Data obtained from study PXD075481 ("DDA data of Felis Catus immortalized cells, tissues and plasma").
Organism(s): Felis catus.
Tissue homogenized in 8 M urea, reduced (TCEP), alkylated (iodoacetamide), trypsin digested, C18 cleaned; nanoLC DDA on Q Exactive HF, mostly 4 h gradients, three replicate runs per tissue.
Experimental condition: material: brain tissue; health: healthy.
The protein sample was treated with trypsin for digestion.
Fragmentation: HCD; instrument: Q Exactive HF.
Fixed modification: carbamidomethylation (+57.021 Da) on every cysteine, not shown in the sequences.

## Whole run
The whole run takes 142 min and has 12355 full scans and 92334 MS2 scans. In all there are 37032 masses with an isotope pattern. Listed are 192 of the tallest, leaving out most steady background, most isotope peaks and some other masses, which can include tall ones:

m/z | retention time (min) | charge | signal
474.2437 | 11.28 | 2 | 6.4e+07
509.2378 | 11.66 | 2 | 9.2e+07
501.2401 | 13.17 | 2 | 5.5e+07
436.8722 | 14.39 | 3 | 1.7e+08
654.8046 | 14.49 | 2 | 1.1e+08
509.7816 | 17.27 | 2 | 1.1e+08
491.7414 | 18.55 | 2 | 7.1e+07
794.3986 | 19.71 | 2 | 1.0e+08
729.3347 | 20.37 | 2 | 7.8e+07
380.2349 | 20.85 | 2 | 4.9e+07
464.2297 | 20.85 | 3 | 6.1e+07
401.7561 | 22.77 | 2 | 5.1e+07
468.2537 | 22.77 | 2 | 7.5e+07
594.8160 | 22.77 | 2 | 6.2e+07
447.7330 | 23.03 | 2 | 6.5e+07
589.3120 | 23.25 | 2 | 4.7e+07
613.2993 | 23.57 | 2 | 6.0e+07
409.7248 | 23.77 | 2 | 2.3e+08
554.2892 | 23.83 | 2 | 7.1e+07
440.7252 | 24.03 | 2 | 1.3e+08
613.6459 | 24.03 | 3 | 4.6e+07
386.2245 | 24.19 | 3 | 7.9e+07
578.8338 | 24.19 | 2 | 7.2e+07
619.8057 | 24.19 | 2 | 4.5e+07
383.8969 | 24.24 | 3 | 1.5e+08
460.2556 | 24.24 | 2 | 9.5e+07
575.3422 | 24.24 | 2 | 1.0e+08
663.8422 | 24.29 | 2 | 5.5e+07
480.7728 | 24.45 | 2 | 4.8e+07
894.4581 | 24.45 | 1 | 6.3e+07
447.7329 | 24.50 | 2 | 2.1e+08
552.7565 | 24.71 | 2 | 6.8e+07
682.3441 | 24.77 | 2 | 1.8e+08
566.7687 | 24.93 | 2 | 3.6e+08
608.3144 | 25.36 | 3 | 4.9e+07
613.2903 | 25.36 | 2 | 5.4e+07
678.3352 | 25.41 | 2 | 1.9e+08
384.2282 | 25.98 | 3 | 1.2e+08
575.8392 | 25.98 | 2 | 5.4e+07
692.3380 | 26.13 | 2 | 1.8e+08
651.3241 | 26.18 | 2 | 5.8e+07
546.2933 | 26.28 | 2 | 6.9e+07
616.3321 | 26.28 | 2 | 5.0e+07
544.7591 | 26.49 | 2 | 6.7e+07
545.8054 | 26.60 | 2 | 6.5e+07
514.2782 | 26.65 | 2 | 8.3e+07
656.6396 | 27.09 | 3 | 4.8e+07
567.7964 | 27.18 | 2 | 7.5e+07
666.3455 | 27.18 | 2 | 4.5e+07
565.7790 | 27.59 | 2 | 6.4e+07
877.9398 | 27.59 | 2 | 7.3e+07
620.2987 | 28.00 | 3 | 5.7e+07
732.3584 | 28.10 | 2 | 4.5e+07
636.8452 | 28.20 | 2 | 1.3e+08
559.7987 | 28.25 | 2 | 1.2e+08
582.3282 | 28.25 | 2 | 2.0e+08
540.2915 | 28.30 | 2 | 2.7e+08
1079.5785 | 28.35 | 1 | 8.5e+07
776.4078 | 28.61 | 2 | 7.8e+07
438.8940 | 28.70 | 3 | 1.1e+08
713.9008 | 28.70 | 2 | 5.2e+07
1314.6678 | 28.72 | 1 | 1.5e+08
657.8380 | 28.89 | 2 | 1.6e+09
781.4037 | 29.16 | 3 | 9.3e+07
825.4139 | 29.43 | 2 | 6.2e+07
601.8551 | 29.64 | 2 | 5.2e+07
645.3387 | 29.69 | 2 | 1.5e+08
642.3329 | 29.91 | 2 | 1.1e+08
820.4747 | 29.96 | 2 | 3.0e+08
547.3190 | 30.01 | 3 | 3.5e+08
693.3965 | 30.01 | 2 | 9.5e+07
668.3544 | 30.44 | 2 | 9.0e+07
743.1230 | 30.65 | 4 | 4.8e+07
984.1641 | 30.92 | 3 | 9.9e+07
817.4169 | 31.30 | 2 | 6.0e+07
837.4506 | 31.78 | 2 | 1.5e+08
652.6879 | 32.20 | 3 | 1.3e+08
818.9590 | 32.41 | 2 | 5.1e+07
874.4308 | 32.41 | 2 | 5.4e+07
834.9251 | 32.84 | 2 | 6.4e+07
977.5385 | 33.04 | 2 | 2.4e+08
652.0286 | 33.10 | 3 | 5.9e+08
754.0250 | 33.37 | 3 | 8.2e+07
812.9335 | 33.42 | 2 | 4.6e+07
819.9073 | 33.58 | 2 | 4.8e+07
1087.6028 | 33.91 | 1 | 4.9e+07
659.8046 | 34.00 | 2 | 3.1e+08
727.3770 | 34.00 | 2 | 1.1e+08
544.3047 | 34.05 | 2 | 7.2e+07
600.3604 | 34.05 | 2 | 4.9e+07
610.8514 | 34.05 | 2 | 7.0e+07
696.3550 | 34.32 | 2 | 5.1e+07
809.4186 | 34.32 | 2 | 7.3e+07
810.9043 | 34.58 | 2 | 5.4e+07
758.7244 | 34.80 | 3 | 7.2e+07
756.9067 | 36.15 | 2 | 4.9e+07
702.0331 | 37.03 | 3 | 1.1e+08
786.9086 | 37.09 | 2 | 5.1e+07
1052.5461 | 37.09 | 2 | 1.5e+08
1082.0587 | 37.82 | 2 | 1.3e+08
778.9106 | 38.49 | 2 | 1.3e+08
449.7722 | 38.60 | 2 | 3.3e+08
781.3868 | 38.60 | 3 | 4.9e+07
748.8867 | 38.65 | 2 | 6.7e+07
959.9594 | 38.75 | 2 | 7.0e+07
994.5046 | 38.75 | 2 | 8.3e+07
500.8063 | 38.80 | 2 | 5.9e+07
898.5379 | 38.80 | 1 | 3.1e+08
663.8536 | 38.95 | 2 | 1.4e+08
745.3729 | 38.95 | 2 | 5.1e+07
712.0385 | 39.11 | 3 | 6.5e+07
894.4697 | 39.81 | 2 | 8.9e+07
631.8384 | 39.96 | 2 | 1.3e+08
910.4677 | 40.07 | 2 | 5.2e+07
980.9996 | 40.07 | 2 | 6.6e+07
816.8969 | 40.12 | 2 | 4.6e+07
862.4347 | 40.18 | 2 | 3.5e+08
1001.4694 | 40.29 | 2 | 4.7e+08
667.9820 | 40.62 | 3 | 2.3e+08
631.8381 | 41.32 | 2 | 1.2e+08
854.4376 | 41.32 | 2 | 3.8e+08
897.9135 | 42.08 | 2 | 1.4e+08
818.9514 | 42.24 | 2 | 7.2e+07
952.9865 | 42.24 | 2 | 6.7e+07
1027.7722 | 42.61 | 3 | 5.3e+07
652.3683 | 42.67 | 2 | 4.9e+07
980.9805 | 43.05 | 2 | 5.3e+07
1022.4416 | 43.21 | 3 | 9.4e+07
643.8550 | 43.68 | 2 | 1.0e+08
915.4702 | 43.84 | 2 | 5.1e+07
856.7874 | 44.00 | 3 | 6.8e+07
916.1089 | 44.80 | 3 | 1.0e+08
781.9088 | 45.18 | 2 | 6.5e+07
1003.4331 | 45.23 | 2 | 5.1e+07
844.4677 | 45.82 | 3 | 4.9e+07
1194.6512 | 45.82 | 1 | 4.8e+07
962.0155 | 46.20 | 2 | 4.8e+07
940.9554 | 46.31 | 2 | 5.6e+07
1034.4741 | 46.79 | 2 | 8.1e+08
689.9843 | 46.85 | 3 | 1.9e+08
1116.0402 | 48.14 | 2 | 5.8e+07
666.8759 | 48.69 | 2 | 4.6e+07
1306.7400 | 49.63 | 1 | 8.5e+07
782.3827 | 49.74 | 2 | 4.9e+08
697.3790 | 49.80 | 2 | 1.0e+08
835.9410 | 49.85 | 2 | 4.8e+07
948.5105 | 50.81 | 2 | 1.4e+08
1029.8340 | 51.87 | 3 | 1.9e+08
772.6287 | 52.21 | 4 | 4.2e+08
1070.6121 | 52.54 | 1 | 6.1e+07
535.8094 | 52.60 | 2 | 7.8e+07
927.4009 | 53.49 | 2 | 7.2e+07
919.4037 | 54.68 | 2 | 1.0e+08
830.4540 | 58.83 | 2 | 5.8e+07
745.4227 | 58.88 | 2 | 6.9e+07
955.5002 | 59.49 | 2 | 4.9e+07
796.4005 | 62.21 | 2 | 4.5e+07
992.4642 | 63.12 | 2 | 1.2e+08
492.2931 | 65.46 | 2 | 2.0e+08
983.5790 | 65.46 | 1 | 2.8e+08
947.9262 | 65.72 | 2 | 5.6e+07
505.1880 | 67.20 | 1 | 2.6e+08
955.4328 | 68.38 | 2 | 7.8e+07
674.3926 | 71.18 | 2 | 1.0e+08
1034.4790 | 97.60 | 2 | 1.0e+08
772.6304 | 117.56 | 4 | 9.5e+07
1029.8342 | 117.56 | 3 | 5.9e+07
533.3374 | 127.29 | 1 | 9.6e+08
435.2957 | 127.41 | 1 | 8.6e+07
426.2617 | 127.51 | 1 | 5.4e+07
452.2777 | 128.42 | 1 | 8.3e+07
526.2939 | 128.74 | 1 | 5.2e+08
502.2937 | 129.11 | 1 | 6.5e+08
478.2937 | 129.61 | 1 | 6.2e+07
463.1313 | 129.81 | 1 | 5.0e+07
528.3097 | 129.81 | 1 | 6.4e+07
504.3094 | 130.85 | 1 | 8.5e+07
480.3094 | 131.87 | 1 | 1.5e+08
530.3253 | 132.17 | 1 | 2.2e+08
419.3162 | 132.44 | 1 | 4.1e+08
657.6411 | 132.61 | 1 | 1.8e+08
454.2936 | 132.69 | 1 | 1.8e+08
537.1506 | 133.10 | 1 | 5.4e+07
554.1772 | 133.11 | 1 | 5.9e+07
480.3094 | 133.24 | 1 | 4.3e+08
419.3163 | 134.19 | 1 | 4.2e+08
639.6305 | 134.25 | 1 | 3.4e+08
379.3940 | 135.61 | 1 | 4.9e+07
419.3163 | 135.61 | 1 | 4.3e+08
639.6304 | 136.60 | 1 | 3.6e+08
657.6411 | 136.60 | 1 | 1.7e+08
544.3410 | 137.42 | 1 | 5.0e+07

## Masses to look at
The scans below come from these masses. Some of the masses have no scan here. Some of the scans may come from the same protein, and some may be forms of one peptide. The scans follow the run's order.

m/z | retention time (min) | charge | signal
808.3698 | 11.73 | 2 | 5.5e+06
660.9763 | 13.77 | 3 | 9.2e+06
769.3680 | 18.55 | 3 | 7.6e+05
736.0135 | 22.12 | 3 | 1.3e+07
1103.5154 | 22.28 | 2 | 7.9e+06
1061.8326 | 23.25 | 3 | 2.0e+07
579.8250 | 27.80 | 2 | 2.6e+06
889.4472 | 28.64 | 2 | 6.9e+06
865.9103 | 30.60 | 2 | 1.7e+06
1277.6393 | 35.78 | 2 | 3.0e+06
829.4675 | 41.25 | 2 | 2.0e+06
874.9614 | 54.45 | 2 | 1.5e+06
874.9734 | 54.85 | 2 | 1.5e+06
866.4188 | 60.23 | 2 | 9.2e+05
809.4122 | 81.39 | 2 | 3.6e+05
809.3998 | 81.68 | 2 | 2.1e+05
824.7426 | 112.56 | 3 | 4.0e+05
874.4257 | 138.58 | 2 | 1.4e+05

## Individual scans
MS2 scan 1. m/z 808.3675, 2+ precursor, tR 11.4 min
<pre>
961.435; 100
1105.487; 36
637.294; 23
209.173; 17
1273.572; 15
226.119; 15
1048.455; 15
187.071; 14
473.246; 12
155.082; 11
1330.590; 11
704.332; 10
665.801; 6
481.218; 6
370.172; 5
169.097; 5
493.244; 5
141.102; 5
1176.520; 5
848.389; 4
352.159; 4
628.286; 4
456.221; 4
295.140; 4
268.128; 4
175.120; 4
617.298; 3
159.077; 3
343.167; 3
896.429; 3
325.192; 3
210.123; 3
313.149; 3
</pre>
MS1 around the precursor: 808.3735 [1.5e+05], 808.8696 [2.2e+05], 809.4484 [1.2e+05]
Putative peptide: GEVGPAGSP(+15.99)GSSGSP(+15.99)GQR
Assignment confidence: 75%
Other contenders: -
Ions assigned: y10 961.435; y12 1105.487; y14^2+ 637.294; y14 1273.572; int GPA 226.119; y11 1048.455; b2 187.071; y4 473.246; int GP 155.082; y15 1330.590; y7 704.332; y15^2+ 665.801; y10^2+ 481.218; int PA 169.097; b6-H2O 493.244; int PA-CO 141.102; y13 1176.520; y9 848.389; y14-H2O^2+ 628.286; y4-NH3 456.221; b3-H2O 268.128; y1 175.120; y6 617.298; a2 159.077; b4 343.167; int PAGS 313.149

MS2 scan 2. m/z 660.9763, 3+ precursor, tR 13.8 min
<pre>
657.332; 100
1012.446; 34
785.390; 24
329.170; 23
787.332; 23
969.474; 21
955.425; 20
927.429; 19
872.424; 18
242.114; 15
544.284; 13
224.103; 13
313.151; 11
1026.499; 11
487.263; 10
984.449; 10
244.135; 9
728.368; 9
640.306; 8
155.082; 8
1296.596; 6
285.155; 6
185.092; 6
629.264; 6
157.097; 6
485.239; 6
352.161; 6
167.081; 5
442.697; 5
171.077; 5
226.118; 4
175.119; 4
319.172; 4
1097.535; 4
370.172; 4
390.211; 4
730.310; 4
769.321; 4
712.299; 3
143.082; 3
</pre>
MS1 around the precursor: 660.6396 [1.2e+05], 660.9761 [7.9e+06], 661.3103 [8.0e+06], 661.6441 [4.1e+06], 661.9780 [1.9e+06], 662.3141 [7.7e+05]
Putative peptide: NGDRGETGPAGPSGAP(+15.99)GPAGSR
Assignment confidence: 90%
Other contenders: -
Ions assigned: y7 657.332; b11 1012.446; y9 785.390; y7^2+ 329.170; b8 787.332; y11 969.474; b10 955.425; a10 927.429; y10 872.424; int GPS 242.114; y6 544.284; int GPS-H2O 224.103; int AGPS 313.151; y12 1026.499; y5 487.263; a11 984.449; y5^2+ 244.135; y8 728.368; y7-NH3 640.306; int GP 155.082; int PS 185.092; b6 629.264; int PS-CO 157.097; y11^2+ 485.239; int PS-H2O 167.081; b9^2+ 442.697; int P(+15.99)G 171.077; int GPA 226.118; y1 175.119; y3 319.172; y13 1097.535; y4 390.211; b7 730.310; b8-H2O 769.321; b7-H2O 712.299; int P(+15.99)G-CO 143.082

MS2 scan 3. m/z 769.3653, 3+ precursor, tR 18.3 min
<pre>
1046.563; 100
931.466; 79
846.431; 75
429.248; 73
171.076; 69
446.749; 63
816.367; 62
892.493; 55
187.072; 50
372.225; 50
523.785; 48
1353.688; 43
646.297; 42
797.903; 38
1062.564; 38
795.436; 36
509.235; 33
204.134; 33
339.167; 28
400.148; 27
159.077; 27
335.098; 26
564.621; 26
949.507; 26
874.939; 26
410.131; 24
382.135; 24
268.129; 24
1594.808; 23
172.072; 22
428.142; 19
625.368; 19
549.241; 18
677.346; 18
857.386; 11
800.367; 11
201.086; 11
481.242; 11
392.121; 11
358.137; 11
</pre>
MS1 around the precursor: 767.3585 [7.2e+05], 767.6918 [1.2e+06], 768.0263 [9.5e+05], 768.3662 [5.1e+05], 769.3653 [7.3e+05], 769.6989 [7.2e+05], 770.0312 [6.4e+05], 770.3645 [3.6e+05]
Putative peptide: GENGSP(+15.99)GPP(+15.99)GAP(+15.99)GHPGPP(+15.99)GPVGPAGK
Assignment confidence: 70%
Other contenders: -
Ions assigned: y12 1046.563; y21^2+ 931.466; y19^2+ 846.431; y5 429.248; int P(+15.99)G 171.076; y10^2+ 446.749; y10 892.493; b2 187.072; y4 372.225; y12^2+ 523.785; y15 1353.688; y18^2+ 797.903; y9 795.436; int P(+15.99)GPP(+15.99)GA 509.235; y2 204.134; int PP(+15.99)GA 339.167; a2 159.077; y11 949.507; y20^2+ 874.939; int P(+15.99)GP 268.129; y18 1594.808; int NG 172.072; b5-NH3 428.142; y7 625.368; int P(+15.99)GAP(+15.99)GH 549.241; y15^2+ 677.346; int SP(+15.99) 201.086; b4 358.137

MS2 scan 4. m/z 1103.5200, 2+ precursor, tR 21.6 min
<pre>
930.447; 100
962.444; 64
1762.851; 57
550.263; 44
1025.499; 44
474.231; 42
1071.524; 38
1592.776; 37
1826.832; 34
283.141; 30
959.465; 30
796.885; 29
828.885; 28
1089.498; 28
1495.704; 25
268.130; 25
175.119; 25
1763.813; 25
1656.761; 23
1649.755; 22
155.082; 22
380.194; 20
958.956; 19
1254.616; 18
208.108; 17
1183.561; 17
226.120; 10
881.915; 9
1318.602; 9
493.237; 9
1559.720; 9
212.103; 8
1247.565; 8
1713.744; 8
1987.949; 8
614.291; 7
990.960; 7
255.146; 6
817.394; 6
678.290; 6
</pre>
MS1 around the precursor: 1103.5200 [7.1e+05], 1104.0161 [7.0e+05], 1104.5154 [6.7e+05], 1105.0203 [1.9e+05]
Putative peptide: GPAGPP(+15.99)GPP(+15.99)GAAGTP(+15.99)GLQGM(+15.99)P(+15.99)GER
Assignment confidence: 75%
Other contenders: -
Ions assigned: y20-CH4SO^2+ 930.447; y20^2+ 962.444; b7 550.263; y10-CH4SO 1025.499; y4 474.231; y17-CH4SO 1592.776; y19 1826.832; b4 283.141; b12 959.465; y17-CH4SO^2+ 796.885; y17^2+ 828.885; y10 1089.498; int GPP(+15.99) 268.130; y1 175.119; y17 1656.761; b2 155.082; b5 380.194; y21-CH4SO^2+ 958.956; y13-CH4SO 1254.616; b3-H2O 208.108; b3 226.120; y13 1318.602; b6 493.237; y16 1559.720; y12 1247.565; y22-CH4SO 1987.949; y6-CH4SO 614.291; y21^2+ 990.960; a4 255.146; b10 817.394; y6 678.290

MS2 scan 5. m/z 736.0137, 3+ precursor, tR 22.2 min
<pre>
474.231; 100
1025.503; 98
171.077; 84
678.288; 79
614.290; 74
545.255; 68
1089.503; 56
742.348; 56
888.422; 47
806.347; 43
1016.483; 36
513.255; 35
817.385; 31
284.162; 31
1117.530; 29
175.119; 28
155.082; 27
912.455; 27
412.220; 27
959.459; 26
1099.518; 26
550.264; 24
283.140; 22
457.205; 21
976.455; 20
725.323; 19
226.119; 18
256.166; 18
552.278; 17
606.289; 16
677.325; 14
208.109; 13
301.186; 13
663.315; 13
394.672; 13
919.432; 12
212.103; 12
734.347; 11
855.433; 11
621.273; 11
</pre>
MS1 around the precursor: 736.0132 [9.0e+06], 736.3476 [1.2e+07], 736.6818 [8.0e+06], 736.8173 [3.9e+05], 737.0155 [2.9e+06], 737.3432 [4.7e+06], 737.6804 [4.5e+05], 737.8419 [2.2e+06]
Putative peptide: GPAGPP(+15.99)GPP(+15.99)GAAGTP(+15.99)GLQGM(+15.99)P(+15.99)GER
Assignment confidence: 60%
Other contenders: GPAGPP(+15.99)GP(+15.99)PGAAGTP(+15.99)GLQGM(+15.99)P(+15.99)GER [5%]
Same sequence; the site is what is uncertain.
Ions assigned (first sequence): y4 474.231; y10-CH4SO 1025.503; int P(+15.99)G 171.077; y6 678.288; y6-CH4SO 614.290; y10^2+ 545.255; y10 1089.503; b9-H2O 742.348; b11 888.422; y7 806.347; b13 1016.483; y10-CH4SO^2+ 513.255; b10 817.385; int P(+15.99)GL 284.162; b14 1117.530; y1 175.119; b2 155.082; y9-CH4SO 912.455; int P(+15.99)GLQ 412.220; b12 959.459; b14-H2O 1099.518; b7 550.264; b4 283.140; y4-NH3 457.205; y9 976.455; b3 226.119; b3-H2O 208.109; y7-H2O^2+ 394.672; y8 919.432; y8-CH4SO 855.433; y5 621.273

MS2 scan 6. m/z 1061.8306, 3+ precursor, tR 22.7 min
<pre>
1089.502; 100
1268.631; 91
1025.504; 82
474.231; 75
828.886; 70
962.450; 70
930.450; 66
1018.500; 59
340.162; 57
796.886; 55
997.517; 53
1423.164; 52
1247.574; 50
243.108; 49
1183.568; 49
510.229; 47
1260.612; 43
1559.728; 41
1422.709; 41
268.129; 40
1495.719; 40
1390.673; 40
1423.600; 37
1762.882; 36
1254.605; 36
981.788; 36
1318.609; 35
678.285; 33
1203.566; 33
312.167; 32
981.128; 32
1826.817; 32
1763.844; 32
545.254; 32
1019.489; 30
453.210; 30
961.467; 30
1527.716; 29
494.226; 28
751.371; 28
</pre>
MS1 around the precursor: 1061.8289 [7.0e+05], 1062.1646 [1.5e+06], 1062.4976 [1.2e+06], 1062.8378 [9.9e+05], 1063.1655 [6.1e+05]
Putative peptide: GGAGPP(+15.99)GPEGGKGPAGPP(+15.99)GPP(+15.99)GAAGTP(+15.99)GLQGM(+15.99)P(+15.99)GER
Assignment confidence: 30%
Other contenders: GGAGPPGPEGGKGP(+15.99)AGPP(+15.99)GPP(+15.99)GAAGTP(+15.99)GLQGM(+15.99)P(+15.99)GER [5%]
Same sequence; the site is what is uncertain.
Ions assigned (first sequence): y10 1089.502; y10-CH4SO 1025.504; y4 474.231; y17^2+ 828.886; y20^2+ 962.450; y20-CH4SO^2+ 930.450; b5 340.162; y17-CH4SO^2+ 796.886; y12 1247.574; b4 243.108; y12-CH4SO 1183.568; b7 510.229; b16 1260.612; y16 1559.728; int GPP(+15.99) 268.129; y16-CH4SO 1495.719; y13-CH4SO 1254.605; y13 1318.609; y6 678.285; b15 1203.566; a5 312.167; y19 1826.817; y10^2+ 545.254; b6 453.210; b19 1527.716; int PP(+15.99)GPE 494.226

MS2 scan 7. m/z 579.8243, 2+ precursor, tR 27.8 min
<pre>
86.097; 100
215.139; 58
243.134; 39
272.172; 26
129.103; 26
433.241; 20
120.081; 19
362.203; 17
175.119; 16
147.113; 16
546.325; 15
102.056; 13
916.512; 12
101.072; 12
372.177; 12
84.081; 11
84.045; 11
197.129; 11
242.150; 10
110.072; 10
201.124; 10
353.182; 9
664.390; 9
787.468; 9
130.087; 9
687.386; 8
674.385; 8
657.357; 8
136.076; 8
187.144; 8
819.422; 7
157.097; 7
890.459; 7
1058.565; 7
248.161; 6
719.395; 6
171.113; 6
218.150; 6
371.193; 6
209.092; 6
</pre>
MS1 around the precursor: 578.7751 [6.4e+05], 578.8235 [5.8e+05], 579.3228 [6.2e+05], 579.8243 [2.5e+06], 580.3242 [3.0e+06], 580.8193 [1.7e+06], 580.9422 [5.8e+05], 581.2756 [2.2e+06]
Putative peptide: LEELQLAGSAK
Assignment confidence: 99%
Other contenders: -
Ions assigned: immonium L/I 86.097; a2 215.139; b2 243.134; y1-H2O 129.103; y5 433.241; y4 362.203; y1 147.113; y6 546.325; immonium E 102.056; y9 916.512; immonium Q 101.072; b3 372.177; immonium K-NH3 84.081; immonium E-H2O 84.045; int LQ 242.150; y2-NH3 201.124; int ELQ-H2O 353.182; y8 787.468; y1-NH3 130.087; y7 674.385; y7-NH3 657.357; y2 218.150; int ELQ 371.193

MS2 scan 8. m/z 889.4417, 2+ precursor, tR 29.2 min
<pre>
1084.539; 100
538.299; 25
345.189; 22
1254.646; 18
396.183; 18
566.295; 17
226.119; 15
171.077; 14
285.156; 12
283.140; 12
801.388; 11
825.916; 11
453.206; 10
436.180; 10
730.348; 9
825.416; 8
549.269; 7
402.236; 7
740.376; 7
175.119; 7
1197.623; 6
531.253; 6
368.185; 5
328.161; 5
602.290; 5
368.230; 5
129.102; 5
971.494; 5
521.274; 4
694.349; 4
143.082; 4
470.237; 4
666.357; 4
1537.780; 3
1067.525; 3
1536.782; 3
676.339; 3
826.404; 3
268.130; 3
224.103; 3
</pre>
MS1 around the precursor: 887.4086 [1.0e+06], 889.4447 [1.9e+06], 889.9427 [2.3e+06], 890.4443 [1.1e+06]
Putative peptide: GAP(+15.99)GPQGLP(+15.99)GLAGAAGEP(+15.99)GR
Assignment confidence: 70%
Other contenders: -
Ions assigned: y12 1084.539; y3 345.189; y14 1254.646; int P(+15.99)GPQGL 566.295; int PQ 226.119; int P(+15.99)G 171.077; int GPQ 283.140; y9 801.388; y18^2+ iso1 825.916; int P(+15.99)GPQG 453.206; y8 730.348; y18^2+ 825.416; y16^2+ 740.376; y1 175.119; y13 1197.623; y5 531.253; y3-NH3 328.161; y6 602.290; y11 971.494; b8 694.349; int AA 143.082; a8 666.357; y17 iso1 1537.780; y17 1536.782; b8-H2O 676.339; int P(+15.99)GP 268.130; b3-H2O 224.103

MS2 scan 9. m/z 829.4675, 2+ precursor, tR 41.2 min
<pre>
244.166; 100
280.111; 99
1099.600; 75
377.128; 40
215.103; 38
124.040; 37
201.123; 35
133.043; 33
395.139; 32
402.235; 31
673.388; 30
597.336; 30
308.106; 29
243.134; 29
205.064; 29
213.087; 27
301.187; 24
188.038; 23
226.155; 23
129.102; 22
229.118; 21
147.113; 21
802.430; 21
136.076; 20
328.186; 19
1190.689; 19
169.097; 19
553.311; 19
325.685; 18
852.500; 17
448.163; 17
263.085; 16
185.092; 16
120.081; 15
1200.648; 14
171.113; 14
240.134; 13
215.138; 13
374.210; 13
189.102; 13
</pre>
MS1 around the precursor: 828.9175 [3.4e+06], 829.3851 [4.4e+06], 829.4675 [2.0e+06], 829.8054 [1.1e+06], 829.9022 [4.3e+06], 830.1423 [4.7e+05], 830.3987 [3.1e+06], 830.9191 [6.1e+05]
Putative peptide: GLEPAPAAVAALPPEVR
Assignment confidence: 75%
Other contenders: VSERPRMTLSVVQR [5%]
The fragments do not clearly separate these candidates.
Ions assigned (first sequence): y5 597.336; y12 1190.689; y8 852.500; b2 171.113
Probably mixed in: VDIETPSLEGTLTGPK (2+, m/z 828.94): y1 147.113; b2 215.103; y2 244.166; y3 301.187; b3 328.186; y4 402.235; y7 673.388; y8 802.430; y11 1099.600; y12 1200.648

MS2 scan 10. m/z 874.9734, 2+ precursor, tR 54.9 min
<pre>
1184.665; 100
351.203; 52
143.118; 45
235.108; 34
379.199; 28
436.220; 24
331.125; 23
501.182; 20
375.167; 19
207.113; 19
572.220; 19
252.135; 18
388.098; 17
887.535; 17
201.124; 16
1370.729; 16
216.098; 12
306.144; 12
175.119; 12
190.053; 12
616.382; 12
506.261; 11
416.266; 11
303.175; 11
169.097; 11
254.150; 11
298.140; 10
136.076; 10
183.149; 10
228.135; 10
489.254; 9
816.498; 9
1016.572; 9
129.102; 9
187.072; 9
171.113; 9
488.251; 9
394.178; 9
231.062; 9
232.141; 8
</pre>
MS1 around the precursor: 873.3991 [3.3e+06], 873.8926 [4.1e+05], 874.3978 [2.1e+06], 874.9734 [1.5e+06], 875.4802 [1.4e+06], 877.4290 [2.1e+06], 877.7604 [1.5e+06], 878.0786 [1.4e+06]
Putative peptide: (-17.03)-QPAVGEPAEATVTVLAGR
Assignment confidence: 99%
Other contenders: -
Ions assigned: y12 1184.665; a4 351.203; b4 379.199; b5 436.220; a3 252.135; y9 887.535; y14 1370.729; y1 175.119; y6 616.382; y4 416.266; y3 303.175; int EPA 298.140; int AVG 228.135; y8 816.498; y10 1016.572; y2 232.141

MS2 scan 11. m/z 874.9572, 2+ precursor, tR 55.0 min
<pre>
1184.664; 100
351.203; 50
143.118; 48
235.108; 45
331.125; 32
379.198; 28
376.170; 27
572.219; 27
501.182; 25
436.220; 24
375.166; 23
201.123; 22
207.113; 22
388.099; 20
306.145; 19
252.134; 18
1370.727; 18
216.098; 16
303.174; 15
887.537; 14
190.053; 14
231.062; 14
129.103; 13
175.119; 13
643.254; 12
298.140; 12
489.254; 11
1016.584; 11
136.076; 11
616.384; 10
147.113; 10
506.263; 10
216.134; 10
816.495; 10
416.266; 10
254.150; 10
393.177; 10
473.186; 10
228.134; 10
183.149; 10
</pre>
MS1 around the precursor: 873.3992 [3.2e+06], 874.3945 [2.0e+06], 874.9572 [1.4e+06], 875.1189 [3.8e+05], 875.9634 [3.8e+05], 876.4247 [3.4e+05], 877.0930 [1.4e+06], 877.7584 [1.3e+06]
Same precursor as scan 10 and at about the same time. The peaks in common include scan 10's y3, y4, y6, y8, y9, y10, y12 and y14.
Putative peptide: (-17.03)-QPAVGEPAEATVTVLAGR
Assignment confidence: 99%
Other contenders: -
Ions assigned: y12 1184.664; a4 351.203; b4 379.198; b5 436.220; a3 252.134; y14 1370.727; y3 303.174; y9 887.537; y1 175.119; int EPA 298.140; y10 1016.584; y6 616.384; y8 816.495; y4 416.266; int AVG 228.134

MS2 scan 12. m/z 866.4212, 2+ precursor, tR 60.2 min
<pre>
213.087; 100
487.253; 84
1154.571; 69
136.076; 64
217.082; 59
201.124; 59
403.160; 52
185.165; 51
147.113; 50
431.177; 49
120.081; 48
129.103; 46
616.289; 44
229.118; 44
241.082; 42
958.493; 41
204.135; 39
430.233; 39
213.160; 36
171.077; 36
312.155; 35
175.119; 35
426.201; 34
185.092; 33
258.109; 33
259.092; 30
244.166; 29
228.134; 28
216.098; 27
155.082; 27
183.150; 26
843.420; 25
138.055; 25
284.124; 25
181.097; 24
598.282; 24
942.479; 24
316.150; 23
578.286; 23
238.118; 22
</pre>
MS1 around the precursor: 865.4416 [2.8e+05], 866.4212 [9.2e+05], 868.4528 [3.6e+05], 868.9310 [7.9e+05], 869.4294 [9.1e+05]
Putative peptide: (-17.03)-QYQEEIQELNEVAR
Assignment confidence: 60%
Other contenders: -
Ions assigned: immonium Y 136.076; b3 403.160; y8 958.493; y1 175.119

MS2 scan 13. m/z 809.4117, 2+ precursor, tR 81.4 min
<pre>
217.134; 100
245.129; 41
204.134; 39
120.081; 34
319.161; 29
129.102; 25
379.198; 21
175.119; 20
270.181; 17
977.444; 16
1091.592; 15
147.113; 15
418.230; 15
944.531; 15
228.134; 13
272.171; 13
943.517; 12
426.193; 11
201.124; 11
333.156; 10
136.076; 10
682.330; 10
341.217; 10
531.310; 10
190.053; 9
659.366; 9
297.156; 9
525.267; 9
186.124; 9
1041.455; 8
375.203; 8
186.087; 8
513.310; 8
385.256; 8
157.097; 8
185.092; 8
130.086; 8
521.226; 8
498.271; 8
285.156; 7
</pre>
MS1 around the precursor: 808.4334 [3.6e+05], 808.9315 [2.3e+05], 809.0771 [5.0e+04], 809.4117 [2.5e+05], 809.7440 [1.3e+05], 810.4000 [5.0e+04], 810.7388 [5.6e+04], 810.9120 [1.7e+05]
Putative peptide: (+42.01)-M(+15.99)DPFTNDLLQLPR
Assignment confidence: 80%
Other contenders: -
Ions assigned: immonium F 120.081; y1 175.119; y2 272.171; b1 190.053; y4 513.310; y3 385.256

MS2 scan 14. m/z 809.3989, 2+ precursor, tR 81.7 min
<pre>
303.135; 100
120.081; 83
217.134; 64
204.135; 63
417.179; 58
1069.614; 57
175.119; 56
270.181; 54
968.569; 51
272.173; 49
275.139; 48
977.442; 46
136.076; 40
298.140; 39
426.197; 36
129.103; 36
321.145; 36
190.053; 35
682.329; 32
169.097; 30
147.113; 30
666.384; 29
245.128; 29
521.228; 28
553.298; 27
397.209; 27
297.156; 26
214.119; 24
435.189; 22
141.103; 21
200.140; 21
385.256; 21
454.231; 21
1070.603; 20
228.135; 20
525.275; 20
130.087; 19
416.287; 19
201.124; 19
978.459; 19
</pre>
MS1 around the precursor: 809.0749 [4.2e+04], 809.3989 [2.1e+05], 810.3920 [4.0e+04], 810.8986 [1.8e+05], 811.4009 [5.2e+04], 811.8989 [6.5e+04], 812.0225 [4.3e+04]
Putative peptide: (+42.01)-M(+15.99)DPFTNDLLQLPR
Assignment confidence: 99%
Other contenders: -
Ions assigned: immonium F 120.081; y9 1069.614; y1 175.119; y2 272.173; b1 190.053; y3 385.256

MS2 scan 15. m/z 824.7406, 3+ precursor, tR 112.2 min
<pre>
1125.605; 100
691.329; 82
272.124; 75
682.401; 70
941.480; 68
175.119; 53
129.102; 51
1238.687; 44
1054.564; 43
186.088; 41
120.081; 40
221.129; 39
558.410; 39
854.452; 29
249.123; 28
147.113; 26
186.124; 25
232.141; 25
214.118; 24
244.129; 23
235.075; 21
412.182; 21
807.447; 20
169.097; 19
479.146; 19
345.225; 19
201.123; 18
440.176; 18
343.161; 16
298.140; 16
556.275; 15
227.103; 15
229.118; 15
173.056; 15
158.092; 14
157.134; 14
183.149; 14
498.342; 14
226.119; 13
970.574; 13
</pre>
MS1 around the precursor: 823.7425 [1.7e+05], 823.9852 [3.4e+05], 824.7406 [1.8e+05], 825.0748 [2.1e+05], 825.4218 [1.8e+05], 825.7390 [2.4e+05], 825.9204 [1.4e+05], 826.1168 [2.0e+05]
Putative peptide: DGVANVSM(+15.99)EDSLIALSGDHSIIGR
Assignment confidence: 99%
Other contenders: -
Ions assigned: y11 1125.605; b3 272.124; y6 682.401; y9 941.480; y1 175.119; y12 1238.687; y10 1054.564; int AN 186.088; y8 854.452; int NV-CO 186.124; y2 232.141; int NV 214.118; a3 244.129; int SM(+15.99) 235.075; int SM(+15.99)ED 479.146; y3 345.225; int SL 201.123; b5-NH3 440.176; b4 343.161; b6 556.275; b2 173.056; y1-NH3 158.092

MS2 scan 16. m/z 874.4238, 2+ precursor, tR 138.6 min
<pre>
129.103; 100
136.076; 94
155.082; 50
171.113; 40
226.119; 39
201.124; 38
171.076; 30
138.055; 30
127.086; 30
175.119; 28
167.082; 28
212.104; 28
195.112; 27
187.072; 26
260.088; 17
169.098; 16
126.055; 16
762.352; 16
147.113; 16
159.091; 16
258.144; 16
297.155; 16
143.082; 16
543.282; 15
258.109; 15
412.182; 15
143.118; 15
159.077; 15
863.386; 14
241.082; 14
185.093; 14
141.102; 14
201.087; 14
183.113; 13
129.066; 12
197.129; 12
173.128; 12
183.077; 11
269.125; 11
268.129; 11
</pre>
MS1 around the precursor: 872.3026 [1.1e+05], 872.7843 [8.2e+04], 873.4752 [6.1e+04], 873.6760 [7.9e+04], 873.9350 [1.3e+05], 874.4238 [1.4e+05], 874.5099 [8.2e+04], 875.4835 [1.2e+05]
Putative peptide: not identified

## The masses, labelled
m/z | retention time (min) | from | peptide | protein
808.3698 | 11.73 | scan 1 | GEVGPAGSP(+15.99)GSSGSP(+15.99)GQR (uncertain) | COL3A1, if the peptide is right
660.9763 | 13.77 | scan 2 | NGDRGETGPAGPSGAP(+15.99)GPAGSR | COL3A1
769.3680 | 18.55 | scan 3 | GENGSP(+15.99)GPP(+15.99)GAP(+15.99)GHPGPP(+15.99)GPVGPAGK (uncertain) | COL3A1, if the peptide is right
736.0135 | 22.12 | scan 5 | GPAGPP(+15.99)GPP(+15.99)GAAGTP(+15.99)GLQGM(+15.99)P(+15.99)GER (uncertain) | COL3A1, if the peptide is right
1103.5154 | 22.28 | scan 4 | GPAGPP(+15.99)GPP(+15.99)GAAGTP(+15.99)GLQGM(+15.99)P(+15.99)GER (uncertain) | COL3A1, if the peptide is right
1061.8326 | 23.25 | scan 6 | GGAGPP(+15.99)GPEGGKGPAGPP(+15.99)GPP(+15.99)GAAGTP(+15.99)GLQGM(+15.99)P(+15.99)GER (only a guess) | COL3A1, if the peptide is right
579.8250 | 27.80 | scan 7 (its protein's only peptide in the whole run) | LEELQLAGSAK | MTM1 (rests on one peptide)
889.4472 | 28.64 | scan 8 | GAP(+15.99)GPQGLP(+15.99)GLAGAAGEP(+15.99)GR (uncertain) | COL3A1, if the peptide is right
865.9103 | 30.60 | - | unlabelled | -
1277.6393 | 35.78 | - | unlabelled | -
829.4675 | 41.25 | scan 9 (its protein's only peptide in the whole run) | GLEPAPAAVAALPPEVR (uncertain) | DIP2B, if the peptide is right (rests on one peptide)
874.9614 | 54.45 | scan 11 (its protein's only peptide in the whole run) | (-17.03)-QPAVGEPAEATVTVLAGR | ICAM3 (rests on one peptide)
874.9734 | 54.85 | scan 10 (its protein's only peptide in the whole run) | (-17.03)-QPAVGEPAEATVTVLAGR | ICAM3 (rests on one peptide)
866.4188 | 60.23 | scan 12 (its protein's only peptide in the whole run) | (-17.03)-QYQEEIQELNEVAR (uncertain) | FGFR1OP2, if the peptide is right (rests on one peptide)
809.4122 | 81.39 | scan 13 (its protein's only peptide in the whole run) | (+42.01)-M(+15.99)DPFTNDLLQLPR (uncertain) | LNPEP, if the peptide is right (rests on one peptide)
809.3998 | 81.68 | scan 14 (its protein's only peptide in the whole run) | (+42.01)-M(+15.99)DPFTNDLLQLPR | LNPEP (rests on one peptide)
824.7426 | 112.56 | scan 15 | DGVANVSM(+15.99)EDSLIALSGDHSIIGR | Superoxide dismutase [Cu-Zn] (A0ABI7XFM9)
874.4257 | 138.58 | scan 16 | unlabelled | -